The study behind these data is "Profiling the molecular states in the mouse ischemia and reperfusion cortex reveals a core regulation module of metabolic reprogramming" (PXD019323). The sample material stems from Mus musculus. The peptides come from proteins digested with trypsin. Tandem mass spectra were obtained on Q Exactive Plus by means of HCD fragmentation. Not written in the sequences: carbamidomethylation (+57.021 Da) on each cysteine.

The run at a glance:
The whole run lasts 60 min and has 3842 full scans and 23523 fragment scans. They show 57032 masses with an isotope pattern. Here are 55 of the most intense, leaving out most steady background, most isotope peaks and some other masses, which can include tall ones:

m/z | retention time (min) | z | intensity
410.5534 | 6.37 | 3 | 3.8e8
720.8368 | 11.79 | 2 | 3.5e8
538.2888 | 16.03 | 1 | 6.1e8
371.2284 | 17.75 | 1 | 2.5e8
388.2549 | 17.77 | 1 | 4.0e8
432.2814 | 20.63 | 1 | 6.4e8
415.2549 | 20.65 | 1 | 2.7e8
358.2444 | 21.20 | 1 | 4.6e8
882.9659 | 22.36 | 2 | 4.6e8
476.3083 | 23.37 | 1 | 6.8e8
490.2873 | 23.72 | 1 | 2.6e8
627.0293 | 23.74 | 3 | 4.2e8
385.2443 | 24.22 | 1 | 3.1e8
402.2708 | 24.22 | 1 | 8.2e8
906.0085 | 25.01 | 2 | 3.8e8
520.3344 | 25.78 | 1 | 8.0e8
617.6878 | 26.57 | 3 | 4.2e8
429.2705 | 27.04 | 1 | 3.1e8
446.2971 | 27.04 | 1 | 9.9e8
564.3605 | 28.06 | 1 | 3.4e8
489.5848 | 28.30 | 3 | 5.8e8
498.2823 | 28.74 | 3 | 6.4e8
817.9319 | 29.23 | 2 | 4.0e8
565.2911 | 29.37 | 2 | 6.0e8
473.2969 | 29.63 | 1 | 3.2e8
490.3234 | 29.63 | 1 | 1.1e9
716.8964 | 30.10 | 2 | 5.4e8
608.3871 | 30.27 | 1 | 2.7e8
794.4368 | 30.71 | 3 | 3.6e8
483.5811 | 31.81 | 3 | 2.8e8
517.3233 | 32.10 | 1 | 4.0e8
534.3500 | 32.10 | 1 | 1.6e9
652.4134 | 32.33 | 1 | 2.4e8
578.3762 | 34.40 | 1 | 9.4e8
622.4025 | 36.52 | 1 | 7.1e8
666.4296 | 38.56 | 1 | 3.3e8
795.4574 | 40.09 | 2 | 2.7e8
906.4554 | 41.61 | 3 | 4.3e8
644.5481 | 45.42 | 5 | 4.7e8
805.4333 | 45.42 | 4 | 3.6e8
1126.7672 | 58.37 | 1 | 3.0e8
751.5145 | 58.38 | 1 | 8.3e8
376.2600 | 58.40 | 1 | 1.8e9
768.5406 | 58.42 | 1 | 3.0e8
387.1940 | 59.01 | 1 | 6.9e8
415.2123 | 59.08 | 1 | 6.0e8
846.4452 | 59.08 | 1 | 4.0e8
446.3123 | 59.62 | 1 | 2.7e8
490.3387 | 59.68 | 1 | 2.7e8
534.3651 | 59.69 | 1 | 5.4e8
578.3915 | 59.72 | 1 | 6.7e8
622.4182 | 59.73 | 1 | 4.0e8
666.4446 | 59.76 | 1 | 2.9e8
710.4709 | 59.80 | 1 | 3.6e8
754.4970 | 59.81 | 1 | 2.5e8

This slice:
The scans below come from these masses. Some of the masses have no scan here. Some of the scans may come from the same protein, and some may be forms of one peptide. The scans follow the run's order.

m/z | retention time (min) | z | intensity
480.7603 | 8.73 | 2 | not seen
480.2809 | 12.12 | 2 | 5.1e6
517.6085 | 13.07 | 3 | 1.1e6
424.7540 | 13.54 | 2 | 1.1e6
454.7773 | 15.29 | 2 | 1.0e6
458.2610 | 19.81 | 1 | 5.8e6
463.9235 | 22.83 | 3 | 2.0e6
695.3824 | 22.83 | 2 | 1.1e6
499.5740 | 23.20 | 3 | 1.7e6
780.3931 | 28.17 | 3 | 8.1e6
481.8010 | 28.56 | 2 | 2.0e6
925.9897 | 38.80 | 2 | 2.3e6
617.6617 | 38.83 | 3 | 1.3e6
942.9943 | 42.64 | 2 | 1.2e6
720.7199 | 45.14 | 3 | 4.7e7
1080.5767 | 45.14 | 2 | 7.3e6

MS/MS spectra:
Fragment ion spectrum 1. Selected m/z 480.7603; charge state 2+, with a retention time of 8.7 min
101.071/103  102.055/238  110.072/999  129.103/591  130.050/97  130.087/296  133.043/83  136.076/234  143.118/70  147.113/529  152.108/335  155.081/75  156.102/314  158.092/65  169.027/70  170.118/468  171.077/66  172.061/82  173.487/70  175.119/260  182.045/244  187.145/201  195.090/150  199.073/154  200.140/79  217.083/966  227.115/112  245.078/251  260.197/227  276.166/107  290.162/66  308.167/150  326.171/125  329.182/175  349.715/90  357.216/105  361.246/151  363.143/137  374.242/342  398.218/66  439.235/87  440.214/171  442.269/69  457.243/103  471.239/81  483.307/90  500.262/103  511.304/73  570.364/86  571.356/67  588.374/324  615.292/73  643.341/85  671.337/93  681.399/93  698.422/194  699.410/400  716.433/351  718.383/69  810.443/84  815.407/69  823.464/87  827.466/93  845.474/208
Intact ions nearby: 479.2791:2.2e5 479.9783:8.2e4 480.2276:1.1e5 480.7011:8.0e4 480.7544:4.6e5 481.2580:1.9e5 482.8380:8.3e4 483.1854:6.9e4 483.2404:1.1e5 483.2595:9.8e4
Proposed sequence: DEQK(+86.04)NLK (confidence 90%)
Protein: 26S proteasome regulatory subunit 6B (Psmc4, P54775)
Peak labels:
101.071: imm. Q
102.055: imm. E
129.103: y1-H2O
130.087: y1-NH3
147.113: y1
217.083: a2
245.078: b2
260.197: y2
357.216: y3-NH3
374.242: y3
442.269: internal K(+86.04)NL
457.243: internal QK(+86.04)N
570.364: y4-H2O
588.374: y4
699.410: y5-NH3
716.433: y5
827.466: y6-H2O
845.474: y6

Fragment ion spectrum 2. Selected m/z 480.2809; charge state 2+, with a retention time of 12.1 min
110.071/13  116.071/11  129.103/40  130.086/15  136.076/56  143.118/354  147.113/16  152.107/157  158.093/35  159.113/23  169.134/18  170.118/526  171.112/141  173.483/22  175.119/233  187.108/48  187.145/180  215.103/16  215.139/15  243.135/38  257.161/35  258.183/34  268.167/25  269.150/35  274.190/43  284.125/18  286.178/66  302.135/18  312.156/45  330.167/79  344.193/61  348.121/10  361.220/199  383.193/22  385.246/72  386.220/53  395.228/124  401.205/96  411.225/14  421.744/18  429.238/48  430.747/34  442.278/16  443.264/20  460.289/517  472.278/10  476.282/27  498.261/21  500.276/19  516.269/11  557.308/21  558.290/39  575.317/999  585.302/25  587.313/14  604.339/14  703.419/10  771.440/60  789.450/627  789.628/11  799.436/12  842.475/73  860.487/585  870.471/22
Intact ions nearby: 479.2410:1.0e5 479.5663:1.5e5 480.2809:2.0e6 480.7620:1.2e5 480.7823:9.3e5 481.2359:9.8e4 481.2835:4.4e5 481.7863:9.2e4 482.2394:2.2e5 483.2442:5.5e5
Proposed sequence: VAK(+86.04)DVSVR (confidence 90%)
Protein: Microtubule cross-linking factor 1 (Mtcl1, Q3UHU5) (or a close relative)
Peak labels:
143.118: a2
158.093: y1-NH3
159.113: internal VS-CO
171.112: b2
175.119: y1
187.108: internal VS
215.103: internal DV
257.161: y2-NH3
258.183: internal AK(+86.04)-CO
274.190: y2
284.125: internal DVS-H2O
286.178: internal AK(+86.04)
302.135: internal DVS
330.167: internal K(+86.04)D
344.193: y3-NH3
361.220: y3
385.246: b3
386.220: y6-H2O^2
395.228: y6^2
401.205: internal AK(+86.04)D
421.744: y7-H2O^2
429.238: internal K(+86.04)DV
430.747: y7^2
442.278: y4-H2O
443.264: y4-NH3
460.289: y4
472.278: a4
500.276: b4
516.269: internal K(+86.04)DVS
557.308: y5-H2O
558.290: y5-NH3
575.317: y5
771.440: y6-H2O
789.450: y6
842.475: y7-H2O
860.487: y7

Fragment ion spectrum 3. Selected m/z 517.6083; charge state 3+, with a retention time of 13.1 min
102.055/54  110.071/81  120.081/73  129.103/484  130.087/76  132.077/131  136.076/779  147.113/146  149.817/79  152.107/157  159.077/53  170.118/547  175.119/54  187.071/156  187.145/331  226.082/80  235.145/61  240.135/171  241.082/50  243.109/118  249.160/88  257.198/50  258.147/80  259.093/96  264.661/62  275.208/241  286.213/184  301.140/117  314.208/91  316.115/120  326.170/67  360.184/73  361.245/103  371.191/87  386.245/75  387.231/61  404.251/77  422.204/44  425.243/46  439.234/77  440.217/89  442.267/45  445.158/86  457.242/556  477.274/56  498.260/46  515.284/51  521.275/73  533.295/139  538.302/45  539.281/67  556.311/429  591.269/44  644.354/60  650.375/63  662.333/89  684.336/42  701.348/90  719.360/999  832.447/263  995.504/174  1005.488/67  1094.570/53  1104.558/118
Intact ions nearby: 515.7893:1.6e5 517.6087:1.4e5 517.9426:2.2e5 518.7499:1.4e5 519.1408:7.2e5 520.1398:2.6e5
Proposed sequence: NQK(+86.04)VYIGEEEKK (confidence 90%)
Protein: Phosphatidylinositol 5-phosphate 4-kinase type-2 gamma (Pip4k2c, Q91XU3)
Peak labels:
102.055: imm. E
129.103: y1-H2O
130.087: y1-NH3
136.076: imm. Y
147.113: y1
159.077: internal GE-CO
187.071: internal GE
226.082: b2-NH3
241.082: internal EE-H2O
243.109: b2
257.198: y2-H2O
258.147: y4-H2O^2
259.093: internal EE
275.208: y2
286.213: internal K(+86.04)V-CO
314.208: internal K(+86.04)V
316.115: internal GEE
360.184: b5^2
386.245: y3-H2O
387.231: y3-NH3
404.251: y3
439.234: b3-H2O
440.217: b3-NH3
442.267: internal QK(+86.04)V
445.158: internal GEEE
457.242: b3
477.274: internal K(+86.04)VY
498.260: y8^2
515.284: y4-H2O
533.295: y4
538.302: b4-H2O
539.281: b4-NH3
556.311: b4
662.333: y5
701.348: b5-H2O
719.360: b5
832.447: b6
995.504: y8
1094.570: y9

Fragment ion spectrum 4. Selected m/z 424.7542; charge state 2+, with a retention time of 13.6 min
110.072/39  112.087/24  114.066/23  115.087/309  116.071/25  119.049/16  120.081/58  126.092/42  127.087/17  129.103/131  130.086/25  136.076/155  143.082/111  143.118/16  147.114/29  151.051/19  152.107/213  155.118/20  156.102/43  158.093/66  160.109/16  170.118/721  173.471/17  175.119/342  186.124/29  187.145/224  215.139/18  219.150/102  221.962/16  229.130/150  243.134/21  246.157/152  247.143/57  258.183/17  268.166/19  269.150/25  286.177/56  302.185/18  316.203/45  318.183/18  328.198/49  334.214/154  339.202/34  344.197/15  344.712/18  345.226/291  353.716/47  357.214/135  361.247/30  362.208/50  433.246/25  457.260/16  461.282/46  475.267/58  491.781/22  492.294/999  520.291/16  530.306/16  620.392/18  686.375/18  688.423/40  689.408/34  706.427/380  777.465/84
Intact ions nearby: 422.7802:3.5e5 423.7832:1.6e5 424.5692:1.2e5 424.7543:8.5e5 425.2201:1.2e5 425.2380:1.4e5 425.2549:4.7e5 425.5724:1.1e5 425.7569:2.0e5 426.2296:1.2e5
Proposed sequence: AAK(+86.04)FVAR (confidence 90%)
Protein: Coatomer subunit beta' (Copb2, O55029)
Peak labels:
112.087: imm. R-NH3
115.087: a2
120.081: imm. F
143.082: b2
158.093: y1-NH3
175.119: y1
219.150: internal FV-CO
229.130: y2-NH3
246.157: y2
247.143: internal FV
258.183: internal AK(+86.04)-CO
286.177: internal AK(+86.04)
318.183: internal FVA
328.198: y3-NH3
334.214: internal K(+86.04)F-CO
339.202: b3-H2O
345.226: y3
353.716: y5^2
357.214: b3
362.208: internal K(+86.04)F
433.246: internal AK(+86.04)F
475.267: y4-NH3
492.294: y4
706.427: y5
777.465: y6

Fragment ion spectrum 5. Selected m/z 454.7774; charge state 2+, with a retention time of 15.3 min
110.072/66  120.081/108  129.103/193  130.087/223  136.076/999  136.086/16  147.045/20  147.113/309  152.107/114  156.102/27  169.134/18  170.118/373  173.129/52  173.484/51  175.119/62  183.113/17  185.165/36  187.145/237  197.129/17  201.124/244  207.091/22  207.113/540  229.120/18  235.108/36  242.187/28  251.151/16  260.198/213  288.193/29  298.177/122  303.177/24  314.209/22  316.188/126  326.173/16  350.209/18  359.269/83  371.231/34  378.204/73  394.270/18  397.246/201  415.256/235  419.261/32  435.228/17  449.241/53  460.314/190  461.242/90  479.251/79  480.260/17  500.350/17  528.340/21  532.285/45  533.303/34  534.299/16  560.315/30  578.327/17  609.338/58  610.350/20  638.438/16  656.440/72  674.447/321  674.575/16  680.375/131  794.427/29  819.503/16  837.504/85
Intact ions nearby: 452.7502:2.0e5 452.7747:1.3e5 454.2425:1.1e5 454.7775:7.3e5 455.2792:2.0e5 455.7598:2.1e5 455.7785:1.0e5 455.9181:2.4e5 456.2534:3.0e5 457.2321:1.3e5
Proposed sequence: AYK(+86.04)TVIK (confidence 90%)
Protein: 26S proteasome regulatory subunit 6B (Psmc4, P54775)
Peak labels:
129.103: y1-H2O
130.087: y1-NH3
136.076: imm. Y
147.113: y1
173.129: internal TV-CO
183.113: internal TV-H2O
201.124: internal TV
207.113: a2
235.108: b2
242.187: y2-H2O
260.198: y2
288.193: internal K(+86.04)T-CO
298.177: internal K(+86.04)T-H2O
314.209: internal TVI
316.188: internal K(+86.04)T
350.209: internal YK(+86.04)-CO
359.269: y3
378.204: internal YK(+86.04)
397.246: internal K(+86.04)TV-H2O
415.256: internal K(+86.04)TV
419.261: y6^2
449.241: b3
460.314: y4
461.242: internal YK(+86.04)T-H2O
479.251: internal YK(+86.04)T
528.340: internal K(+86.04)TVI
656.440: y5-H2O
674.447: y5
819.503: y6-H2O
837.504: y6

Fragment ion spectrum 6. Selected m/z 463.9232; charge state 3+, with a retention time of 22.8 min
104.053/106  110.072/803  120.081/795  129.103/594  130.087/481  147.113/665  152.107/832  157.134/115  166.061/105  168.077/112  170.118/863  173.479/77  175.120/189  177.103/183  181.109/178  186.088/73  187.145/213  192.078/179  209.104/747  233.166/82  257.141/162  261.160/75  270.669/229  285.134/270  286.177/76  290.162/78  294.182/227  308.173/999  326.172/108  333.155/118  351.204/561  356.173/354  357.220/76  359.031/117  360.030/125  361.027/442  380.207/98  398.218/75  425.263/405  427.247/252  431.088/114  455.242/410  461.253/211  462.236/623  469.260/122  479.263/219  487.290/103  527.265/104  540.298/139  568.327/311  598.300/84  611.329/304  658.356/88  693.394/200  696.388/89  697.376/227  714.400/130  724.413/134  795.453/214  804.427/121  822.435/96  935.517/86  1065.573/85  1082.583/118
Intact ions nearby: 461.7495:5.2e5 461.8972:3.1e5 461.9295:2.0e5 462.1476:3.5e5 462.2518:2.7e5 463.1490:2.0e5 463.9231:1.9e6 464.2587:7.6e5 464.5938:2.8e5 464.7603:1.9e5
Proposed sequence: VAHFLEK(+86.04)QGFK (confidence 90%)
Protein: Coatomer subunit beta' (Copb2, O55029)
Peak labels:
110.072: imm. H
120.081: imm. F
129.103: y1-H2O
130.087: y1-NH3
147.113: y1
181.109: internal AH-CO
186.088: internal QG
209.104: internal AH
233.166: internal FL-CO
257.141: internal HF-CO
261.160: internal FL
285.134: internal HF
290.162: b3-H2O
294.182: y2
308.173: b3
333.155: internal QGF
351.204: y3
356.173: internal AHF
398.218: internal HFL
427.247: a4
455.242: b4
461.253: y4-H2O
462.236: y4-NH3
469.260: internal AHFL
479.263: y4
527.265: internal HFLE
568.327: b5
693.394: y5
804.427: y6-H2O
822.435: y6
935.517: y7
1065.573: y8-NH3
1082.583: y8

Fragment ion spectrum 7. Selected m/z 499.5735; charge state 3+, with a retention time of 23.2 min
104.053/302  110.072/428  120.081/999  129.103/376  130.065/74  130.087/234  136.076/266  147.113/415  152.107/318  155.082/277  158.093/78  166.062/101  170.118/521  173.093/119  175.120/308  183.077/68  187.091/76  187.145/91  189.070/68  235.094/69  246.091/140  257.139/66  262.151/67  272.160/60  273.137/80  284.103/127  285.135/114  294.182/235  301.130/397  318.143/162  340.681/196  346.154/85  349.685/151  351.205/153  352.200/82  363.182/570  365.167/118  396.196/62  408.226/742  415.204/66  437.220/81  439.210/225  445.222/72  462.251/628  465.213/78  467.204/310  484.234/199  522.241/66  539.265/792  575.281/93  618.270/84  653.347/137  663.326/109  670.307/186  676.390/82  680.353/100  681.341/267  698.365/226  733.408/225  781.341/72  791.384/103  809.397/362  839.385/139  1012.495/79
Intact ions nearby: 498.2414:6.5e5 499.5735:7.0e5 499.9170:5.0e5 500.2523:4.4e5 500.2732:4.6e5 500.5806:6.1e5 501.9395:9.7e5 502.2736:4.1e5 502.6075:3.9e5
Proposed sequence: EAFHK(+86.04)QMMGGFK (confidence 90%)
Protein: Protein kinase C and casein kinase substrate in neurons protein 2 (Pacsin2, Q9WVE8)
Peak labels:
104.053: imm. M
110.072: imm. H
120.081: imm. F
129.103: y1-H2O
130.087: y1-NH3
147.113: y1
173.093: a2
183.077: b2-H2O
189.070: internal MG
246.091: internal MGG
257.139: internal FH-CO
285.135: internal FH
294.182: y2
351.205: y3
352.200: internal HK(+86.04)
408.226: y4
467.204: b4-H2O
522.241: y5-NH3
539.265: y5
575.281: y9^2
670.307: y6
681.341: b5-H2O
781.341: y7-NH3
809.397: b6-H2O
1012.495: y8

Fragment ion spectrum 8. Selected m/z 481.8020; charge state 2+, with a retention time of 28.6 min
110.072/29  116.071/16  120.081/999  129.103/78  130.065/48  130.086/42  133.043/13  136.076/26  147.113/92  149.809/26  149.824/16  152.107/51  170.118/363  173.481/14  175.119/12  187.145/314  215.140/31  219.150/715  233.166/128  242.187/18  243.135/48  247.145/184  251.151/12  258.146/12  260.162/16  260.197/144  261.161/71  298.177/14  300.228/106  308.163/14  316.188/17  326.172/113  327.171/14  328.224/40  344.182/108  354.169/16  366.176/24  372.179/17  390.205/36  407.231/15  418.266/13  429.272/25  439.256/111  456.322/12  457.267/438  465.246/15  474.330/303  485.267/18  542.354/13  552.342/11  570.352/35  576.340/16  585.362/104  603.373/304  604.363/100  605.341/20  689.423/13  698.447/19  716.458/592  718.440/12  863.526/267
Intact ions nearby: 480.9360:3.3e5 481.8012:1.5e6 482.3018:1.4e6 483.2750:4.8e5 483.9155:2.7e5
Proposed sequence: VFLEK(+86.04)LK (confidence 90%)
Protein: Phosphatidylinositol 5-phosphate 4-kinase type-2 gamma (Pip4k2c, Q91XU3)
Peak labels:
120.081: imm. F
129.103: y1-H2O
130.086: y1-NH3
147.113: y1
215.140: internal LE-CO
219.150: a2
233.166: internal FL-CO
242.187: y2-H2O
243.135: internal LE
247.145: b2
260.197: y2
261.161: internal FL
300.228: internal K(+86.04)L-CO
316.188: internal EK(+86.04)-CO
326.172: internal EK(+86.04)-H2O
328.224: internal K(+86.04)L
344.182: internal EK(+86.04)
390.205: internal FLE
439.256: internal LEK(+86.04)-H2O
456.322: y3-H2O
457.267: internal LEK(+86.04)
474.330: y3
570.352: internal LEK(+86.04)L
585.362: y4-H2O
603.373: y4
698.447: y5-H2O
716.458: y5
863.526: y6

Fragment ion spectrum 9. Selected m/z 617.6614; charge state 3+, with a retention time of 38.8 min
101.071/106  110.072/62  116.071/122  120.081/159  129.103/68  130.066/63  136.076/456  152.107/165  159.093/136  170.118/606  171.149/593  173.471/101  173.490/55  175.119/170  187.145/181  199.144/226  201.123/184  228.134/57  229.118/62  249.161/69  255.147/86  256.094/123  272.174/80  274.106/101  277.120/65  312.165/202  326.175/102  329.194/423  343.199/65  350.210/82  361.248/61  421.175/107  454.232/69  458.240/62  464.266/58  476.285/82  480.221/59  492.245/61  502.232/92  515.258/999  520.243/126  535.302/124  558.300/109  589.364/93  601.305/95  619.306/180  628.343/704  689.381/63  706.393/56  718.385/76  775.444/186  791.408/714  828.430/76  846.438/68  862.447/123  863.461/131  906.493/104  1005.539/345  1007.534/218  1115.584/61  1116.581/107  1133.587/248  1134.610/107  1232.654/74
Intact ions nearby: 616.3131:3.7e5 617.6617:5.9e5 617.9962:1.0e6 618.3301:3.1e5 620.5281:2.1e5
Proposed sequence: VVGSEFVQK(+86.04)YLGEGPR (confidence 90%)
Protein: 26S proteasome regulatory subunit 6B (Psmc4, P54775)
Peak labels:
101.071: imm. Q
120.081: imm. F
136.076: imm. Y
171.149: a2
175.119: y1
199.144: b2
228.134: internal VQ
255.147: y2-NH3
256.094: internal GSE-H2O
272.174: y2
274.106: internal GSE
277.120: internal EF
312.165: y3-NH3
329.194: y3
343.199: b4
421.175: internal GSEF
454.232: b5-H2O
458.240: y4
515.258: y5
558.300: y9-H2O^2
601.305: b6-H2O
619.306: b6
628.343: y6
718.385: b7
791.408: y7
828.430: b8-H2O
846.438: b8
1005.539: y8
1115.584: y9-H2O
1116.581: y9-NH3
1133.587: y9
1232.654: y10

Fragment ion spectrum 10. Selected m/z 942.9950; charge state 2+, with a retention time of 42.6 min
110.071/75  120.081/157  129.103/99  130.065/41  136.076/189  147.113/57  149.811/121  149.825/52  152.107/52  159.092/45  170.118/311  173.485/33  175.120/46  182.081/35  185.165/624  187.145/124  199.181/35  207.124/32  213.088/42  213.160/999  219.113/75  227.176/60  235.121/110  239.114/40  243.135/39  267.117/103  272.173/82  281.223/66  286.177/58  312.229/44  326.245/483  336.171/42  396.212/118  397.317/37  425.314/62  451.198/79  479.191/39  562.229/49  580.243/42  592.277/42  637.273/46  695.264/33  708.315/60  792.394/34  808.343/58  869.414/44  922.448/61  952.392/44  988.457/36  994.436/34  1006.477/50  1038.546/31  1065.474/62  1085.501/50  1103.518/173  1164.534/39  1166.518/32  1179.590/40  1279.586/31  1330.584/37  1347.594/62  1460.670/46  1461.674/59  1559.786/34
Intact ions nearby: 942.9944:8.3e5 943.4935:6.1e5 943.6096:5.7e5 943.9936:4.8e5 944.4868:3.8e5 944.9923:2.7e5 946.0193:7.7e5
Proposed sequence: VLLVIDEPHTDWAK(+86.04)Y (confidence 90%)
Protein: Synapsin-1 (Syn1, O88935)
Peak labels:
110.071: imm. H
136.076: imm. Y
159.092: imm. W
182.081: y1
185.165: a2
199.181: internal LL-CO
207.124: internal PH-CO
213.160: b2
227.176: internal LL
235.121: internal PH
239.114: internal HT
286.177: internal AK(+86.04)
326.245: b3
396.212: y2
397.317: a4
425.314: b4
451.198: internal PHTD
479.191: internal DEPH
637.273: internal PHTDW
708.315: internal PHTDWA
869.414: y6
988.457: y7-H2O
1006.477: y7
1085.501: y8-H2O
1103.518: y8
1330.584: y10-NH3
1347.594: y10
1460.670: y11
1461.674: y11 iso1

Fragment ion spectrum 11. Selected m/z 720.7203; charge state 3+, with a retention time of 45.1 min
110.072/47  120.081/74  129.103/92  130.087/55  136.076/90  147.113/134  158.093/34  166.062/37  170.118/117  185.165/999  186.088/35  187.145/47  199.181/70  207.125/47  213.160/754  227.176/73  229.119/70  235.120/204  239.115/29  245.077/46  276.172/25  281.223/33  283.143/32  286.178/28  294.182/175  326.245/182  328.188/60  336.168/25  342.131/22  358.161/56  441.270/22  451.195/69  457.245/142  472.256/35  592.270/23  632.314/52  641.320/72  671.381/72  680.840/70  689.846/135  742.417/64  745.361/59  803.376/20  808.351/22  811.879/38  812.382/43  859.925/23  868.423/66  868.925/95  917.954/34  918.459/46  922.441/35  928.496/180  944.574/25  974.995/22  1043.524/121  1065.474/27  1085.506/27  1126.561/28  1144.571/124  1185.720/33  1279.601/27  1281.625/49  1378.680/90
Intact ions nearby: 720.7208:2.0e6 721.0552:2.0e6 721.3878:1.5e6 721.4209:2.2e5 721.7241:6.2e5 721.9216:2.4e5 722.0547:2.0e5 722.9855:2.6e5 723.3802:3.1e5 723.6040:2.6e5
Compared with scan 10, this peptide measures about 275.16 Da heavier. The peaks in common include that scan's b2 and b3. Shifted by that mass: that scan's y1 to 457.245 (y3 here), y2 to 671.381 (y4 here), y6 to 1144.571 (y8 here), y7 to 1281.625 (y9 here), y8 to 1378.680 (y10 here).
Proposed sequence: VLLVIDEPHTDWAK(+86.04)YFK (confidence 90%)
Protein: Synapsin-1 (Syn1, O88935)
Peak labels:
110.072: imm. H
120.081: imm. F
129.103: y1-H2O
130.087: y1-NH3
136.076: imm. Y
147.113: y1
185.165: a2
199.181: internal LL-CO
207.125: internal PH-CO
213.160: b2
227.176: internal LL
229.119: internal ID
235.120: internal PH
239.115: internal HT
245.077: internal DE
276.172: y2-H2O
286.178: internal AK(+86.04)
294.182: y2
326.245: b3
328.188: internal VID
336.168: internal PHT
342.131: internal DEP
358.161: internal IDE
441.270: internal LVID
451.195: internal PHTD
457.245: y3
472.256: internal WAK(+86.04)
632.314: y9-H2O^2
641.320: y9^2
671.381: y4
680.840: y10-H2O^2
689.846: y10^2
742.417: y5
745.361: y11-H2O^2
811.879: y12^2
812.382: y12^2 iso1
868.423: y13^2
868.925: y13^2 iso1
917.954: y14^2
918.459: y14^2 iso1
928.496: y6
1043.524: y7
1126.561: y8-H2O
1144.571: y8
1281.625: y9
1378.680: y10

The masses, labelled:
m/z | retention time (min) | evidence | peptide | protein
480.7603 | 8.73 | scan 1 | DEQK(+86.04)NLK | Psmc4
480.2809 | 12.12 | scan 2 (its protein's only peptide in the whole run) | VAK(+86.04)DVSVR | Mtcl1 (or a close relative) (rests on one peptide)
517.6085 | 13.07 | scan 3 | NQK(+86.04)VYIGEEEKK | Pip4k2c
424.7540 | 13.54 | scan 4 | AAK(+86.04)FVAR | Copb2
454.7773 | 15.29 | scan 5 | AYK(+86.04)TVIK | Psmc4
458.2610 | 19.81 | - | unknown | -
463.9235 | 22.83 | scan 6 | VAHFLEK(+86.04)QGFK | Copb2
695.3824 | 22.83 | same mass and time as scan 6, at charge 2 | VAHFLEK(+86.04)QGFK | Copb2
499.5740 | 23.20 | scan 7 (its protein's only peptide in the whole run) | EAFHK(+86.04)QMMGGFK | Pacsin2 (rests on one peptide)
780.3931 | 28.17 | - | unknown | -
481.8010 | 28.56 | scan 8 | VFLEK(+86.04)LK | Pip4k2c
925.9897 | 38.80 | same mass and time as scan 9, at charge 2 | VVGSEFVQK(+86.04)YLGEGPR | Psmc4
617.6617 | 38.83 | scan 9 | VVGSEFVQK(+86.04)YLGEGPR | Psmc4
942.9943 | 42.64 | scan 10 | VLLVIDEPHTDWAK(+86.04)Y | Syn1
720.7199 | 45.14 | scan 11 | VLLVIDEPHTDWAK(+86.04)YFK | Syn1
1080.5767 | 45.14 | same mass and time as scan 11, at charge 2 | VLLVIDEPHTDWAK(+86.04)YFK | Syn1

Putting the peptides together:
- Scans 1, 5 and 9: 3 peptides of 26S proteasome regulatory subunit 6B (Psmc4, P54775). These scans cover residues 63-69, 230-245 and 402-408 of its 418 residues.
- Scans 3 and 8: 2 peptides of Phosphatidylinositol 5-phosphate 4-kinase type-2 gamma (Pip4k2c, Q91XU3). These scans cover residues 249-267 of its 421 residues.
- Scans 4 and 6: 2 peptides of Coatomer subunit beta' (Copb2, O55029). These scans cover residues 62-68 and 621-631 of its 905 residues.
- Scans 10 and 11: 2 peptides of Synapsin-1 (Syn1, O88935). These scans cover residues 115-131 of its 706 residues.